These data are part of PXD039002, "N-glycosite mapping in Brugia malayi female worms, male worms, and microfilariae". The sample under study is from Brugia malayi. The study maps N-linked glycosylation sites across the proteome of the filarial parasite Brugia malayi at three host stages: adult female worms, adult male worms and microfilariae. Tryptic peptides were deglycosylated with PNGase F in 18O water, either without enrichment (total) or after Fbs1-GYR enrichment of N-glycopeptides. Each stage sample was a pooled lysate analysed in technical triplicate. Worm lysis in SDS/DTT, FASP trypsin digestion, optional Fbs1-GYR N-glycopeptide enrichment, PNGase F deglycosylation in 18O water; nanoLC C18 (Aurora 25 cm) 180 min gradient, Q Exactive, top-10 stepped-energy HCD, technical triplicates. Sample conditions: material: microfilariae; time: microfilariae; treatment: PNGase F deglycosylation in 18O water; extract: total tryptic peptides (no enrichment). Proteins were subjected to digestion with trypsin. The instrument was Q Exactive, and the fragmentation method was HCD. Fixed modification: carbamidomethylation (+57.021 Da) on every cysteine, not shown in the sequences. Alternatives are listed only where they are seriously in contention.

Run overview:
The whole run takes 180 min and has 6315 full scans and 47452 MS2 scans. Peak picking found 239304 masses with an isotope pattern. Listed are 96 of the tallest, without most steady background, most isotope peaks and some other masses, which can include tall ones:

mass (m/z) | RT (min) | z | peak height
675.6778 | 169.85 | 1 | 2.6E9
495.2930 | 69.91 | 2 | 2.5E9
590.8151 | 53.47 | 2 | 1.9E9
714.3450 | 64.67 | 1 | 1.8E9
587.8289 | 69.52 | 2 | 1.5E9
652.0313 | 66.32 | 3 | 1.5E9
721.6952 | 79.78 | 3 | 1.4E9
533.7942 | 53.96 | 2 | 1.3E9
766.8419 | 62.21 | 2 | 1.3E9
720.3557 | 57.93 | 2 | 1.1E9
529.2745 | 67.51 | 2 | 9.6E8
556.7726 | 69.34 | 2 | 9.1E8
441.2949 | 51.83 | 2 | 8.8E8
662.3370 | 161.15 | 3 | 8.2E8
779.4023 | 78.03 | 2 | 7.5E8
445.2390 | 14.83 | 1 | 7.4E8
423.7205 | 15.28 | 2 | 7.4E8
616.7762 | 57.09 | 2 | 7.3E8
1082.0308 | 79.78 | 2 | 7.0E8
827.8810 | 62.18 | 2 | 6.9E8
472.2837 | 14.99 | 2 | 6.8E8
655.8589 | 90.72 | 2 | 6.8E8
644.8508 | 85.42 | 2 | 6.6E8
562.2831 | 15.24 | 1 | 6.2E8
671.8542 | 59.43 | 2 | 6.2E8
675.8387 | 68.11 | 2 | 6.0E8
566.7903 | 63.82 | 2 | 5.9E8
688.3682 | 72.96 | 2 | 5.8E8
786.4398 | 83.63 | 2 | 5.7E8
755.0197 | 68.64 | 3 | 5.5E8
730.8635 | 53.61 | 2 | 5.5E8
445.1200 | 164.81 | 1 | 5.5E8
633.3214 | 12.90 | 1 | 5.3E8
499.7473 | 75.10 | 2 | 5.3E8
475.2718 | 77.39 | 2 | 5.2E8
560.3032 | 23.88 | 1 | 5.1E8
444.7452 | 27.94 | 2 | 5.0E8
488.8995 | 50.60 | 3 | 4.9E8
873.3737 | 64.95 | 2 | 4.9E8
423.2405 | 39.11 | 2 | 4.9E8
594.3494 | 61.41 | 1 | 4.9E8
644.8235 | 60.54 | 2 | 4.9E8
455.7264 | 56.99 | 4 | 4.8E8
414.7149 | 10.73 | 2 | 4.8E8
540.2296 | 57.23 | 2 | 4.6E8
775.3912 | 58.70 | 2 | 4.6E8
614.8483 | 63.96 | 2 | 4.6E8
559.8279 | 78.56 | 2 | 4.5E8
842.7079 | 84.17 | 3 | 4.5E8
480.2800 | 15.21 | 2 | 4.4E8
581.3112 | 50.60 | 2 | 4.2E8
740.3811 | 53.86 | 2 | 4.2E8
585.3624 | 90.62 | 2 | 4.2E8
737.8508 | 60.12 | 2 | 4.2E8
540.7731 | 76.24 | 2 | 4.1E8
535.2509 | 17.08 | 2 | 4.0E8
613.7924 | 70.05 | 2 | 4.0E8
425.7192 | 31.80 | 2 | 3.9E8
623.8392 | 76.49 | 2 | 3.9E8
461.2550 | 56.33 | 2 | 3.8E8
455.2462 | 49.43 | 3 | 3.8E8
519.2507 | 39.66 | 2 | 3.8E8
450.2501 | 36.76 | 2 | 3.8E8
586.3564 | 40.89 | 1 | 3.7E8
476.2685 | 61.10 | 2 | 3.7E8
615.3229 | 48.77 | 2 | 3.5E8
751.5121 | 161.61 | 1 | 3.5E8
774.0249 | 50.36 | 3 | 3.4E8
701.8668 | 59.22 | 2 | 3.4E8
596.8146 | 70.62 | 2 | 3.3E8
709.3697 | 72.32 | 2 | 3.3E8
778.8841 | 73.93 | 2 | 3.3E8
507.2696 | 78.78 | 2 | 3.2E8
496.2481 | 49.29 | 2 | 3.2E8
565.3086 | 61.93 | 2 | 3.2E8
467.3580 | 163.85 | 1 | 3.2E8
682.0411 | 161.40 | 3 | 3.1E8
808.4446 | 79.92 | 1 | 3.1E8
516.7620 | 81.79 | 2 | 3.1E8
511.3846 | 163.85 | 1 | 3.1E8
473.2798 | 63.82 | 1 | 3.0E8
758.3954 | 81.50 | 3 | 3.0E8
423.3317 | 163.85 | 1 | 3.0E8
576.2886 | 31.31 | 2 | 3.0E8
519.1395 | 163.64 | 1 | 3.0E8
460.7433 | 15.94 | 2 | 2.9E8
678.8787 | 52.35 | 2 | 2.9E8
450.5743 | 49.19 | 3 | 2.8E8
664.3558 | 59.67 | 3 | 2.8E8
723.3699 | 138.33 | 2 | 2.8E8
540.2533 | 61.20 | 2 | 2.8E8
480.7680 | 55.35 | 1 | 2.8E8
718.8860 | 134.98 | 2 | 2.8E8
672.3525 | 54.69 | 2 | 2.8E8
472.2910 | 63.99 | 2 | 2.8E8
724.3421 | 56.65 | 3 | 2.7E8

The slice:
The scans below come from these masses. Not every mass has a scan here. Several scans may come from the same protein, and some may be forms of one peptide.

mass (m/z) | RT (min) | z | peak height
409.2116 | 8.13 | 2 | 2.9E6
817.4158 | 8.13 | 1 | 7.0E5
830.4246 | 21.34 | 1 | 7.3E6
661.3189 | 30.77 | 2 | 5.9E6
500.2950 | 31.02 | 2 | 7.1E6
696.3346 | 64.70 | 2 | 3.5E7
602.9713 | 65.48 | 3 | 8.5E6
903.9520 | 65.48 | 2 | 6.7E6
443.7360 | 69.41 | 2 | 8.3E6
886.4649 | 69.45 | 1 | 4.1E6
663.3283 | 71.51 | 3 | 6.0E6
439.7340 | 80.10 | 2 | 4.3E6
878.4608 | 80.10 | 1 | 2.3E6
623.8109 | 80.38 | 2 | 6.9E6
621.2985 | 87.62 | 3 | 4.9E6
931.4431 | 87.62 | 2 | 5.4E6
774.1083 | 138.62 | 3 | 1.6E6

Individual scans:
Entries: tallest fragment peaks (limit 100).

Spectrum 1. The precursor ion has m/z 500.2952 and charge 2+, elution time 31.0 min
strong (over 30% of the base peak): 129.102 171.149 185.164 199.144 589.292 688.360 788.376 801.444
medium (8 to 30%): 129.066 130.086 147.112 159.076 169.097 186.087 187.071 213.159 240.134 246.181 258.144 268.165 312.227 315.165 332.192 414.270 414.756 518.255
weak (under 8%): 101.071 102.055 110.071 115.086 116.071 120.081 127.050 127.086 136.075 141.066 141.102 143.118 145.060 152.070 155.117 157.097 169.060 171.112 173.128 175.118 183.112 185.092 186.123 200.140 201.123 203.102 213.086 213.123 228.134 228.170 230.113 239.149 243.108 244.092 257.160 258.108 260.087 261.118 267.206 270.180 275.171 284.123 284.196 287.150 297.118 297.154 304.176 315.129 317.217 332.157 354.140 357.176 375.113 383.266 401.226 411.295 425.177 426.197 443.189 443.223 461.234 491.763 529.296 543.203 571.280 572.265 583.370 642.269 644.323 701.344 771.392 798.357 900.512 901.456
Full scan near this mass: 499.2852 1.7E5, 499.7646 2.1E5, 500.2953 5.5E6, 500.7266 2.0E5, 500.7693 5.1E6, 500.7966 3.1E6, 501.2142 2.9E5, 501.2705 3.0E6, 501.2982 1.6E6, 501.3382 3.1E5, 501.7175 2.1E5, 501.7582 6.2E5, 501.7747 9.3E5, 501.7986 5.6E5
First choice: VVIVAGEGQK
Confidence: very high
Protein: Bm6990 (Bm6990, A0A1U7F3R9)
Peak identities:
171.149	a2
185.164	int. VI-CO
199.144	b2
589.292	y6
801.444	y8
688.360	y7
129.102	y1-H2O
213.159	int. VI
518.255	y5
332.192	y3
147.112	y1
187.071	int. GE
130.086	y1-NH3
258.144	y2-NH3
129.066	int. AG
312.227	b3
186.087	int. GQ
159.076	int. GE-CO
315.165	y3-NH3
102.055	immonium E
143.118	int. VA-CO
244.092	int. GEG
315.129	int. EGQ
258.108	int. AGE
169.060	int. GE-H2O
171.112	int. VA
257.160	y2-H2O
401.226	y8^2
101.071	immonium Q
461.234	y4
228.134	int. VAG
297.118	int. EGQ-H2O
383.266	int. VIVA
572.265	y6-NH3
443.223	y4-H2O
571.280	y6-H2O
900.512	y9
357.176	int. VAGE
275.171	y2
411.295	b4
284.196	int. IVA

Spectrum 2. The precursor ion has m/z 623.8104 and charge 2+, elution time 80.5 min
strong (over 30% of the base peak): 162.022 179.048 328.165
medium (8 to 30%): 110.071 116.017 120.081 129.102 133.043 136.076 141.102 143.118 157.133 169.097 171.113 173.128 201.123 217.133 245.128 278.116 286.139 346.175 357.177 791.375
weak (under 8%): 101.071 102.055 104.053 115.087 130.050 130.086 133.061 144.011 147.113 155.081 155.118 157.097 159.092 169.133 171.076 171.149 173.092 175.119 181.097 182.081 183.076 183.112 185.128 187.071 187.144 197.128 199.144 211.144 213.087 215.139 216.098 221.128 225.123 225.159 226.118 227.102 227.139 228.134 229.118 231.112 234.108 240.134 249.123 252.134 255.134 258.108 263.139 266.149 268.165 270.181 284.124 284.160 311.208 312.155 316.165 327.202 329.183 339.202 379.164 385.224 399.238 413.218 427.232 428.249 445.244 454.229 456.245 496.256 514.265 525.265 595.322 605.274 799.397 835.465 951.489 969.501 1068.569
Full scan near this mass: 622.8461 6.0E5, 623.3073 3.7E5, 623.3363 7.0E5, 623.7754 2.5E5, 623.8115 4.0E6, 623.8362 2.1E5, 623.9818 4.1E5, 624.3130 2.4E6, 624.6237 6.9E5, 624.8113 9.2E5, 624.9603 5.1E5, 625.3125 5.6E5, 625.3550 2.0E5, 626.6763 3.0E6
First choice: AVVGEPAPFTVC
Confidence: very high
Protein: Bm6990 (Bm6990, A0A1U7F3R9)
Peak identities:
179.048	y1
328.165	int. PFT-H2O
143.118	a2
133.043	immonium C(cam)
120.081	immonium F
171.113	b2
278.116	y2
346.175	int. PFT
791.375	y7
286.139	int. VGE
456.245	b5
102.055	immonium E
270.181	b3
284.124	int. GEP
413.218	int. PAPF
1068.569	b11
316.165	int. APF
379.164	y3
605.274	y5-H2O
266.149	int. PAP
514.265	int. PAPFT
969.501	b10
428.249	a5
445.244	int. PFTV
951.489	b10-H2O
327.202	b4

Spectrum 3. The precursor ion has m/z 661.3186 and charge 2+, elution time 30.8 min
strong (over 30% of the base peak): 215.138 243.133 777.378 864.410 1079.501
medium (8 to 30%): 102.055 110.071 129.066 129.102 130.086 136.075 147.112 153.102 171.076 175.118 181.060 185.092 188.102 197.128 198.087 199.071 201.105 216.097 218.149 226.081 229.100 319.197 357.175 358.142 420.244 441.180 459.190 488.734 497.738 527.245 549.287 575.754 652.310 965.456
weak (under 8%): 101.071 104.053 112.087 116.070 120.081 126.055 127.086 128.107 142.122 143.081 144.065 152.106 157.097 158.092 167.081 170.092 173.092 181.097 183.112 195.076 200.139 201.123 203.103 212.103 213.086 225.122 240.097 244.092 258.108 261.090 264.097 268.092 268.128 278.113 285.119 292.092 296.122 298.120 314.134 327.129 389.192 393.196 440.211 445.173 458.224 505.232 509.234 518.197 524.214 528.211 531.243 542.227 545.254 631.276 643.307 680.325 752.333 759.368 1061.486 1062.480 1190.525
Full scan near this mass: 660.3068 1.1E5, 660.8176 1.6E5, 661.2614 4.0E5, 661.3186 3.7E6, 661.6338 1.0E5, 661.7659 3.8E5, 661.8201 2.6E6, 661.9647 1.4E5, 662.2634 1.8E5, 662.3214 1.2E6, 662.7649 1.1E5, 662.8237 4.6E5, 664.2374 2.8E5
First choice: LENTSPMETTAK
Confidence: very high
Protein: Bm6990 (Bm6990, A0A1U7F3R9)
Peak identities:
777.378	y7
215.138	a2
243.133	b2
1079.501	y10
864.410	y8
129.102	y1-H2O
216.097	int. NT
102.055	immonium E
420.244	y4
201.105	int. PM-CO
229.100	int. PM
358.142	int. PME
147.112	y1
130.086	y1-NH3
965.456	y9
319.197	y3
185.092	int. SP
549.287	y5
218.149	y2
357.175	b3
198.087	int. NT-H2O
226.081	int. EN-H2O
652.310	precursor-H2O^2
527.245	b5-H2O
188.102	int. NT-CO
459.190	int. PMET
680.325	y6
1062.480	y10-NH3
531.243	y10-H2O^2
104.053	immonium M
244.092	int. EN
261.090	int. ME
201.123	y2-NH3
157.097	int. SP-CO
1061.486	y10-H2O
445.173	int. SPME
167.081	int. SP-H2O
389.192	y7^2
458.224	b4
545.254	b5
200.139	y2-H2O
759.368	y7-H2O
440.211	b4-H2O
225.122	b2-H2O
631.276	int. PMETTA
1190.525	y11-H2O
173.092	int. TA
203.103	int. TT

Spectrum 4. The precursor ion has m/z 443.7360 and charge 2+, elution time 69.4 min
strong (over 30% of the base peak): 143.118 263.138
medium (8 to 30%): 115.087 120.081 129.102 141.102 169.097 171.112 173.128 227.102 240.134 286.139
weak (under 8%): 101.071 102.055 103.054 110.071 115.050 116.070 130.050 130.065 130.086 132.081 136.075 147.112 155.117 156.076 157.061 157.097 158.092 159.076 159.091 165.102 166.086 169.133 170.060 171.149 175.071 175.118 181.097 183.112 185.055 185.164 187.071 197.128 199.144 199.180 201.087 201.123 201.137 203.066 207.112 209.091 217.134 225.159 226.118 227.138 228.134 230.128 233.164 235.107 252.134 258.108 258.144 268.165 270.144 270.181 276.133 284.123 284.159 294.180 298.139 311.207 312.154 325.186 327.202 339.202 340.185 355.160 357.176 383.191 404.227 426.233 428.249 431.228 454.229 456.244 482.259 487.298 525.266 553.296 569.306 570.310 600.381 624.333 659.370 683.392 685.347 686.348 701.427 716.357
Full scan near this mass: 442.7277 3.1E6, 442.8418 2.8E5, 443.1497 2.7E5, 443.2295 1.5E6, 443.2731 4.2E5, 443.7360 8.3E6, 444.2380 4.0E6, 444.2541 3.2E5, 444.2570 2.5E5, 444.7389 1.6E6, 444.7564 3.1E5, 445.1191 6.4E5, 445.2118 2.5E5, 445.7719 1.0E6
Against scan 2, this peptide measures about 360.15 Da lighter. Recurring here: scan 2's b2, b3, b4 and b5. Shifted by that mass: that scan's y7 to 431.228 (y4 here).
First choice: AVVGEPAPF
Confidence: very high
Protein: Bm6990 (Bm6990, A0A1U7F3R9)
Peak identities:
263.138	y2
143.118	a2
120.081	immonium F
171.112	b2
286.139	int. VGE
284.123	int. GEP
102.055	immonium E
624.333	b7
431.228	y4
456.244	b5
355.160	int. GEPA
166.086	y1
270.181	b3
428.249	a5
383.191	int. VGEP
327.202	b4
298.139	int. EPA
553.296	b6
716.357	y7

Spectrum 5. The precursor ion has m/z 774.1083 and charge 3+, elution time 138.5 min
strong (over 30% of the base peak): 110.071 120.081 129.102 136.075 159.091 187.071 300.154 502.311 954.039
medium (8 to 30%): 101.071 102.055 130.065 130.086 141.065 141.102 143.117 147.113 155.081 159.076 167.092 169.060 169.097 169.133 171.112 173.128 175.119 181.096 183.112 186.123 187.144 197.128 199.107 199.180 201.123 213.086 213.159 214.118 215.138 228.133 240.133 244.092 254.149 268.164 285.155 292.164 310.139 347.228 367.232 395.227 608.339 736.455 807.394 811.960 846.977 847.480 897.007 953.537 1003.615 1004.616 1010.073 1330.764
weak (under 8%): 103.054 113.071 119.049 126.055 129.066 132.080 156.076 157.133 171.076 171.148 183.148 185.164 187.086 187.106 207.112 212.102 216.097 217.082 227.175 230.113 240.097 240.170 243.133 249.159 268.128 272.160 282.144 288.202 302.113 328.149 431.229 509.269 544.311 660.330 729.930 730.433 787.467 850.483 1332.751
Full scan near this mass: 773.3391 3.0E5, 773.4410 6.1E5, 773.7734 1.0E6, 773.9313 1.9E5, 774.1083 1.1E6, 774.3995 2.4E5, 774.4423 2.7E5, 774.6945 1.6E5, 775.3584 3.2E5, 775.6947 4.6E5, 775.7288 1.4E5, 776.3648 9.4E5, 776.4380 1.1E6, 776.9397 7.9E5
First choice: EGLINVAYKPTEPGIYILSIK with an M+2 precursor
Confidence: very high
Protein: Bm6990 (Bm6990, A0A1U7F3R9)
Peak identities:
136.075	immonium Y
129.102	y1-H2O
187.071	b2
954.039	y17^2+i
300.154	b3
502.311	y9^2
147.113	y1
1330.764	y12
847.480	y15^2+i
169.060	b2-H2O
953.537	y17^2
268.164	int. PGI
102.055	a1
130.086	y1-NH3
1004.616	y9+i
285.155	int. NVA
608.339	b6-H2O
1003.615	y9
846.977	y15^2
395.227	b4-H2O
1010.073	y18^2
159.076	a2
310.139	int. PTE-H2O
736.455	y6
347.228	y3
282.144	b3-H2O
328.149	int. PTE
509.269	b5-H2O
544.311	int. PGIYI
431.229	int. PGIY
730.433	y13^2+i
272.160	a3
729.930	y13^2

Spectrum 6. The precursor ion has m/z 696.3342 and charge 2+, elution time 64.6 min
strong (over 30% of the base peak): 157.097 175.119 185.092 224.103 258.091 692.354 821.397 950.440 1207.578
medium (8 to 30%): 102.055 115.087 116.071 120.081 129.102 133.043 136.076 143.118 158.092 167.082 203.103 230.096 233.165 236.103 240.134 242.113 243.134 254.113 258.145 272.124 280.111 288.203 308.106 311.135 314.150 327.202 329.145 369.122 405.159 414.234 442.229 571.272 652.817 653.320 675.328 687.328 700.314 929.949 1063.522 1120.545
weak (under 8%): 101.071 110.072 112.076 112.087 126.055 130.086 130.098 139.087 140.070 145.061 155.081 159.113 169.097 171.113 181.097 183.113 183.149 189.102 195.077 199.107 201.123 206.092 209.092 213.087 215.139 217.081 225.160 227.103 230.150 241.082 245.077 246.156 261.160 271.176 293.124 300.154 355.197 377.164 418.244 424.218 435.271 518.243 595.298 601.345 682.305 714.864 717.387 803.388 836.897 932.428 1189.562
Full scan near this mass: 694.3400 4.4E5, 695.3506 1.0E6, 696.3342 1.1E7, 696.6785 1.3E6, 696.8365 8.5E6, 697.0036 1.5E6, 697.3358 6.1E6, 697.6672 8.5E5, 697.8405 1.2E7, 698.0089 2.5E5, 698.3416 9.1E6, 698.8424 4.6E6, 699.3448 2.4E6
First choice: SPSGIEEPCFIR
Confidence: very high
Protein: Bm6990 (Bm6990, A0A1U7F3R9)
Peak identities:
692.354	y5
157.097	a2
950.440	y7
185.092	b2
258.091	int. PC
175.119	y1
821.397	y6
224.103	int. PSG-H2O
1207.578	y10
254.113	b3-H2O
1120.545	y9
414.234	a5
120.081	immonium F
329.145	b4
405.159	int. PCF
167.082	b2-H2O
311.135	b4-H2O
230.096	int. PC-CO
242.113	int. PSG
442.229	b5
143.118	int. GI-CO
280.111	int. CF-CO
158.092	y1-NH3
1063.522	y8
272.124	b3
240.134	int. SGI-H2O
675.328	y5-NH3
102.055	immonium E
258.145	int. SGI
233.165	int. FI-CO
571.272	b6
288.203	y2
243.134	int. IE
133.043	immonium C(cam)
687.328	precursor-H2O^2
653.320	y11^2+i
308.106	int. CF
652.817	y11^2
700.314	b7
215.139	int. IE-CO
171.113	int. GI
932.428	y7-H2O
435.271	y3
145.061	int. SG
271.176	y2-NH3
209.092	int. EP-H2O
803.388	y6-H2O
595.298	y4
418.244	y3-NH3
424.218	b5-H2O
518.243	int. PCFI
355.197	int. PSGI
227.103	int. EP
300.154	int. GIE
112.087	immonium R-NH3
199.107	int. EP-CO
682.305	b7-H2O
261.160	int. FI
1189.562	y10-H2O

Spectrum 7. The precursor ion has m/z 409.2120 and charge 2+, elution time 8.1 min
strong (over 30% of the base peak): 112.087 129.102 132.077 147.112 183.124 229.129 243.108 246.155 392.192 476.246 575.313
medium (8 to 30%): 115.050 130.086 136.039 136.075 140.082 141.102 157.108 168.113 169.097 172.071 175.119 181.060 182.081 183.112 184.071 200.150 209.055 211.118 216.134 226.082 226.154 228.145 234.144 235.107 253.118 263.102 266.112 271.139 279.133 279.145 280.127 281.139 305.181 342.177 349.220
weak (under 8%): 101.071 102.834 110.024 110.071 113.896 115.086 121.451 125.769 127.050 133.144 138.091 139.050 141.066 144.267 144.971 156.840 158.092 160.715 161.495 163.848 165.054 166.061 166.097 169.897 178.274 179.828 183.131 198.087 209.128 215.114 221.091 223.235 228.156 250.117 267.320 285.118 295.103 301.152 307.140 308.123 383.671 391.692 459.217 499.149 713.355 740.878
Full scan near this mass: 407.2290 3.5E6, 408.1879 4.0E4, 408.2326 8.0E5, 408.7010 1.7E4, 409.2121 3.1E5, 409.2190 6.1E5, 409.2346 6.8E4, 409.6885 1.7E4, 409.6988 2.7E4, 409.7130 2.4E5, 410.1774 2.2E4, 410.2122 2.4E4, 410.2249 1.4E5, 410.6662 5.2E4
First choice: NQVGNASK
Confidence: very high
Protein: Bm6990 (Bm6990, A0A1U7F3R9)
Peak identities:
476.246	y5
575.313	y6
129.102	y1-H2O
243.108	b2
147.112	y1
226.082	b2-NH3
234.144	y2
130.086	y1-NH3
305.181	y3
271.139	int. VGN
342.177	b3
216.134	y2-H2O
101.071	immonium Q
459.217	y5-NH3
215.114	a2

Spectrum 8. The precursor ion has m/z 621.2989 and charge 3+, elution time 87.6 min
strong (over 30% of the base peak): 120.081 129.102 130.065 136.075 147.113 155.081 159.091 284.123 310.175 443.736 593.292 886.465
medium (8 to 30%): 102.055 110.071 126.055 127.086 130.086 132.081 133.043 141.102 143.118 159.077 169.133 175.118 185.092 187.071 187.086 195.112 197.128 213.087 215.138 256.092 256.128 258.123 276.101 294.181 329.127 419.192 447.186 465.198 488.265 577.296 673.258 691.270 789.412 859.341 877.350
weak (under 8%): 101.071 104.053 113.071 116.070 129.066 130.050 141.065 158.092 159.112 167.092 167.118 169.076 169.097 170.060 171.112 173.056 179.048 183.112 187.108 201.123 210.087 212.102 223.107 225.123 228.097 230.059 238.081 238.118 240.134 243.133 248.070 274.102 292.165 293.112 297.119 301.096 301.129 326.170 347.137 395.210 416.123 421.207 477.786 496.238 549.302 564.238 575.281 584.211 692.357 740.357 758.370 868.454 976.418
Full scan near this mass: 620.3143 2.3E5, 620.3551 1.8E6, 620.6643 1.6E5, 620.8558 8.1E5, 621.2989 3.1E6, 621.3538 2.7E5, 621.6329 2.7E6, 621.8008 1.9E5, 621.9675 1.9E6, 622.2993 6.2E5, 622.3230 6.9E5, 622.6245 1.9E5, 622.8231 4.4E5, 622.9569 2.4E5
First choice: DGTCSVAWVPPVPGEYK
Confidence: very high
Protein: Bm6990 (Bm6990, A0A1U7F3R9)
Peak identities:
593.292	y5
886.465	y8
443.736	y8^2
159.091	immonium W
284.123	int. PGE
129.102	y1-H2O
136.075	immonium Y
310.175	y2
155.081	int. PG
147.113	y1
169.133	int. VP-CO
789.412	y7
130.086	y1-NH3
447.186	int. PGEY
133.043	immonium C(cam)
577.296	int. PPVPGE
294.181	int. VPP
197.128	int. VP
143.118	int. VA-CO
195.112	int. PP
329.127	int. CSV-H2O
877.350	b8
256.092	b3-H2O
127.086	int. PG-CO
102.055	immonium E
859.341	b8-H2O
159.077	int. GT
691.270	b7
187.071	int. GE
673.258	b7-H2O
258.123	int. AW
575.281	y5-H2O
416.123	b4-H2O
167.118	int. PP-CO
274.102	b3
293.112	int. EY
171.112	int. VA
496.238	y4
347.137	int. CSV
141.065	int. GT-H2O
292.165	y2-H2O
868.454	y8-H2O
159.112	int. SV-CO
692.357	y6
421.207	y3-H2O
187.108	int. SV
173.056	b2
248.070	int. CS
395.210	y7^2
169.097	int. SV-H2O
230.059	int. CS-H2O
976.418	b9

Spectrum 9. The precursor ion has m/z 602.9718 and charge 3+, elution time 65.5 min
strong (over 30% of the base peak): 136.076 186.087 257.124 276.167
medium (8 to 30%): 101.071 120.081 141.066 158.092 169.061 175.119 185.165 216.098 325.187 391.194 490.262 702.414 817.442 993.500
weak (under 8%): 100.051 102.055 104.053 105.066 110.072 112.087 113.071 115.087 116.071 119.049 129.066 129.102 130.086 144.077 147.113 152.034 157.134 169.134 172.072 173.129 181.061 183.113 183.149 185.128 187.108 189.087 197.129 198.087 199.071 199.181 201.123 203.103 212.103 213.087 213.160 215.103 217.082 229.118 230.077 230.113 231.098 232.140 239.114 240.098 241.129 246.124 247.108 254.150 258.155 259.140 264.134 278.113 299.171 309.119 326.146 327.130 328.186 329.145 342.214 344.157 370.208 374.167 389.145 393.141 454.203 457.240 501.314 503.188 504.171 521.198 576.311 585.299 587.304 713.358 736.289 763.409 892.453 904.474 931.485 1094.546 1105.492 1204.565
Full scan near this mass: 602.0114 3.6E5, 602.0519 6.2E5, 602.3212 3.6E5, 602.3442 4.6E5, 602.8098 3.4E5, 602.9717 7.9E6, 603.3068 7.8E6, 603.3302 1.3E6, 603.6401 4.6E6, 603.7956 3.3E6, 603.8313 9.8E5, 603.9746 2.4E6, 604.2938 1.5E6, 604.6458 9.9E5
First choice: ANAISQQYNDVIVDTR
Confidence: very high
Protein: Bm6990 (Bm6990, A0A1U7F3R9)
Peak identities:
276.167	y2
186.087	b2
257.124	b3
136.076	immonium Y
490.262	y4
175.119	y1
185.165	int. VI-CO
169.061	b2-NH3
158.092	a2
216.098	int. SQ
702.414	y6
101.071	immonium Q
391.194	y3
817.442	y7
213.160	int. VI
370.208	b4
931.485	y8
157.134	int. AI-CO
201.123	int. IS
259.140	y2-NH3
344.157	int. SQQ
1105.492	b10
230.077	int. ND
187.108	int. DV-CO
240.098	b3-NH3
342.214	a4
329.145	int. NDV
393.141	int. YND
215.103	int. DV
112.087	immonium R-NH3
713.358	b7
239.114	b3-H2O
1094.546	y9
521.198	int. QYND
198.087	int. SQ-H2O
185.128	int. AI
183.113	int. IS-H2O
278.113	int. YN
374.167	y3-NH3
457.240	b5
326.146	int. SQQ-H2O
217.082	int. DT
173.129	int. IS-CO
199.071	int. DT-H2O
1204.565	b11
189.087	int. DT-CO
258.155	y2-H2O
328.186	int. DVI
585.299	b6
299.171	int. NAI

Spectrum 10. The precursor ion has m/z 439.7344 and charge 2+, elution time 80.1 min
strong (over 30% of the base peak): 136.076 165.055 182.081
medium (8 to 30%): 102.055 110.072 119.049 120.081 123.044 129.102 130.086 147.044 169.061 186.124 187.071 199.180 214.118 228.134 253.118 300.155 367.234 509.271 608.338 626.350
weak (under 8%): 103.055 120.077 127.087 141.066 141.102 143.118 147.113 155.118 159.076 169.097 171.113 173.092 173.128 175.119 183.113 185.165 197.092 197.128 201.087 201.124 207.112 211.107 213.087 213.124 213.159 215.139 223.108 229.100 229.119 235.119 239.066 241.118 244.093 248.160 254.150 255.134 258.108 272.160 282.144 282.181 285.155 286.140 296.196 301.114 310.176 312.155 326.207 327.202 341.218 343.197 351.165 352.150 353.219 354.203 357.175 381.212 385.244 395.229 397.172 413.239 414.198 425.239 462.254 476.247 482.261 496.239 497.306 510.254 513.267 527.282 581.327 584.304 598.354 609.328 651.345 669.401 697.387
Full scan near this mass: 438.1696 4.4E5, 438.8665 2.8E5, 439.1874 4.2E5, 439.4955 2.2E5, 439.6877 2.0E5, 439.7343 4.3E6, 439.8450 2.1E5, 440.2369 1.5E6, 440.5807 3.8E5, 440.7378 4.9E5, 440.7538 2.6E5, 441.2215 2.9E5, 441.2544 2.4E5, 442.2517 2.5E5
First choice: EGLINVAY
Confidence: very high
Protein: Bm6990 (Bm6990, A0A1U7F3R9)
Peak identities:
136.076	immonium Y
182.081	y1
187.071	b2
300.155	b3
608.338	b6-H2O
169.061	b2-H2O
253.118	y2
102.055	a1
509.271	b5-H2O
626.350	b6
395.229	b4-H2O
527.282	b5
327.202	int. INV
609.328	b6-NH3
282.144	b3-H2O
159.076	a2
341.218	int. LIN
285.155	int. NVA
385.244	a4
510.254	b5-NH3
413.239	b4
697.387	b7
598.354	a6
272.160	a3

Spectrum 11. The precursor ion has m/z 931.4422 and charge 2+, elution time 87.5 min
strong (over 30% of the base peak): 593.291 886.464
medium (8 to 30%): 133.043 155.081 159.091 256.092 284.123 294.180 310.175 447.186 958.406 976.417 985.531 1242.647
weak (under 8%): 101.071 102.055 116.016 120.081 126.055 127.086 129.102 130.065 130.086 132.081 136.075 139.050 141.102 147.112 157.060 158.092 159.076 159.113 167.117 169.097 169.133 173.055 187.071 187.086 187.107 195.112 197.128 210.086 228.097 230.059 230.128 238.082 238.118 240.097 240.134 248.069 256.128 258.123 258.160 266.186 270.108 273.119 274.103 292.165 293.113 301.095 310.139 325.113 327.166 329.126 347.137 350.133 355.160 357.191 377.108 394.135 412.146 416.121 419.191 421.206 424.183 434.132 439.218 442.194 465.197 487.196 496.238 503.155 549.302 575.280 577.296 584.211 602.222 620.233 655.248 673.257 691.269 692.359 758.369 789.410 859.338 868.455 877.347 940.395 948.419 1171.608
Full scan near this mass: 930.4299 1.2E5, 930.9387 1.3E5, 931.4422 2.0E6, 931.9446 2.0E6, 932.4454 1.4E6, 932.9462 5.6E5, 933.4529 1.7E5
Same neutral mass as scan 8, at another charge and at about the same time. Recurring here: scan 8's b9, y1, y2, y4, y5, y6, y7 and y8.
First choice: DGTCSVAWVPPVPGEYK
Confidence: very high
Protein: Bm6990 (Bm6990, A0A1U7F3R9)
Peak identities:
886.464	y8
593.291	y5
284.123	int. PGE
310.175	y2
155.081	int. PG
976.417	b9
985.531	y9
294.180	int. VPP
133.043	immonium C(cam)
1242.647	y11
447.186	int. PGEY
159.091	immonium W
958.406	b9-H2O
256.092	b3-H2O
877.347	b8
129.102	y1-H2O
147.112	y1
329.126	int. CSV-H2O
1171.608	y10
195.112	int. PP
136.075	immonium Y
602.222	b6-H2O
258.123	int. AW
169.133	int. VP-CO
575.280	y5-H2O
673.257	b7-H2O
577.296	int. PPVPGE
421.206	y3-H2O
130.086	y1-NH3
859.338	b8-H2O
496.238	y4
274.103	b3
197.128	int. VP
167.117	int. PP-CO
789.410	y7
691.269	b7
416.121	b4-H2O
350.133	int. GEY
127.086	int. PG-CO
868.455	y8-H2O
159.076	int. GT
292.165	y2-H2O
187.107	int. SV
248.069	int. CS
230.059	int. CS-H2O
692.359	y6
159.113	int. SV-CO
187.071	int. GE
230.128	int. AW-CO
439.218	y3
620.233	b6
357.191	int. VAW
293.113	int. EY
948.419	a9
173.055	b2
102.055	immonium E
347.137	int. CSV
169.097	int. SV-H2O
503.155	b5-H2O
434.132	b4

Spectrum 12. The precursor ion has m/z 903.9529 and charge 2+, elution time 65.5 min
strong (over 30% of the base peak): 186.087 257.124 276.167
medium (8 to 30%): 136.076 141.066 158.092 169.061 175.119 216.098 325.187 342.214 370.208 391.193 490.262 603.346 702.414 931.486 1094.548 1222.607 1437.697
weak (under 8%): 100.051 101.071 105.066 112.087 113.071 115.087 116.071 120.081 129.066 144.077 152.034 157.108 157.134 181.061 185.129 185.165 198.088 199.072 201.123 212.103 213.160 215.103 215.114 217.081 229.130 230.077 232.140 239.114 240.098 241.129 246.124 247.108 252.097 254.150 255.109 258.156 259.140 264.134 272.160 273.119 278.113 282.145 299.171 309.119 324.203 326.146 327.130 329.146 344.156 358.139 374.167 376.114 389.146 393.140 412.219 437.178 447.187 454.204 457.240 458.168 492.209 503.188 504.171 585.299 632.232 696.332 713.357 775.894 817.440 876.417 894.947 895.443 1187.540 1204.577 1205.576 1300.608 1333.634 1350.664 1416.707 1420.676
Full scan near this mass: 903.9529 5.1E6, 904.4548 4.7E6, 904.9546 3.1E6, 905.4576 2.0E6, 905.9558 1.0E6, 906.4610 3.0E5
Same neutral mass as scan 9, in a different charge state and at about the same time. The peaks in common include that scan's y1, y2, y3, y4, y6, y7, y8 and y9.
First choice: ANAISQQYNDVIVDTR
Confidence: very high
Protein: Bm6990 (Bm6990, A0A1U7F3R9)
Peak identities:
186.087	b2
276.167	y2
257.124	b3
1437.697	y12
1094.548	y9
391.193	y3
169.061	b2-NH3
175.119	y1
603.346	y5
490.262	y4
158.092	a2
931.486	y8
702.414	y6
136.076	immonium Y
1222.607	y10
216.098	int. SQ
342.214	a4
370.208	b4
240.098	b3-NH3
157.134	int. AI-CO
101.071	immonium Q
344.156	int. SQQ
393.140	int. YND
259.140	y2-NH3
1350.664	y11
239.114	b3-H2O
817.440	y7
329.146	int. NDV
895.443	precursor-NH3^2
1205.576	y10-NH3
254.150	int. AIS-H2O
230.077	int. ND
1420.676	y12-NH3
198.088	int. SQ-H2O
457.240	b5
326.146	int. SQQ-H2O
585.299	b6
213.160	int. VI
201.123	int. IS
112.087	immonium R-NH3
713.357	b7
185.165	int. VI-CO
278.113	int. YN
215.103	int. DV
185.129	int. AI
299.171	int. NAI
229.130	a3
272.160	int. AIS
1333.634	y11-NH3
258.156	y2-H2O
775.894	y13^2
199.072	int. DT-H2O
894.947	precursor-H2O^2
157.108	y1-H2O
696.332	b7-NH3
492.209	int. YNDV
217.081	int. DT
374.167	y3-NH3
1300.608	b12-NH3
1416.707	b13
876.417	b8
1187.540	b11-NH3

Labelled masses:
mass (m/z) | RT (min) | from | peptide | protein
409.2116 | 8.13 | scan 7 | NQVGNASK | Bm6990 (A0A1U7F3R9)
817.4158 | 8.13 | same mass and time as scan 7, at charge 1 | NQVGNASK | Bm6990 (A0A1U7F3R9)
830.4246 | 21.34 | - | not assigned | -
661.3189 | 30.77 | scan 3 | LENTSPMETTAK | Bm6990 (A0A1U7F3R9)
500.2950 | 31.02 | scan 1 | VVIVAGEGQK | Bm6990 (A0A1U7F3R9)
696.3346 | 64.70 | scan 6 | SPSGIEEPCFIR | Bm6990 (A0A1U7F3R9)
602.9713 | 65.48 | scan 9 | ANAISQQYNDVIVDTR | Bm6990 (A0A1U7F3R9)
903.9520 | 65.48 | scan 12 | ANAISQQYNDVIVDTR | Bm6990 (A0A1U7F3R9)
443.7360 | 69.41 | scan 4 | AVVGEPAPF | Bm6990 (A0A1U7F3R9)
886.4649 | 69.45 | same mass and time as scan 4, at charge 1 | AVVGEPAPF | Bm6990 (A0A1U7F3R9)
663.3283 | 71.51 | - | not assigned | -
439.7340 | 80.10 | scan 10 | EGLINVAY | Bm6990 (A0A1U7F3R9)
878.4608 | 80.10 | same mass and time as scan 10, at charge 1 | EGLINVAY | Bm6990 (A0A1U7F3R9)
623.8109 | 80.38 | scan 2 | AVVGEPAPFTVC | Bm6990 (A0A1U7F3R9)
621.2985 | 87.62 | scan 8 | DGTCSVAWVPPVPGEYK | Bm6990 (A0A1U7F3R9)
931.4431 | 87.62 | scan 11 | DGTCSVAWVPPVPGEYK | Bm6990 (A0A1U7F3R9)
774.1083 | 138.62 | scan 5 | EGLINVAYKPTEPGIYILSIK with an M+2 precursor | Bm6990 (A0A1U7F3R9)

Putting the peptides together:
- Scans 1, 2, 3, 4, 5, 6, 7, 8, 9, 10, 11 and 12: 10 peptides of Bm6990 (Bm6990, A0A1U7F3R9). These scans cover residues 1422-1433, 1461-1477, 1493-1502, 1532-1543, 1585-1592, 1601-1616, 1642-1662 and 1711-1722 of its 2187 residues.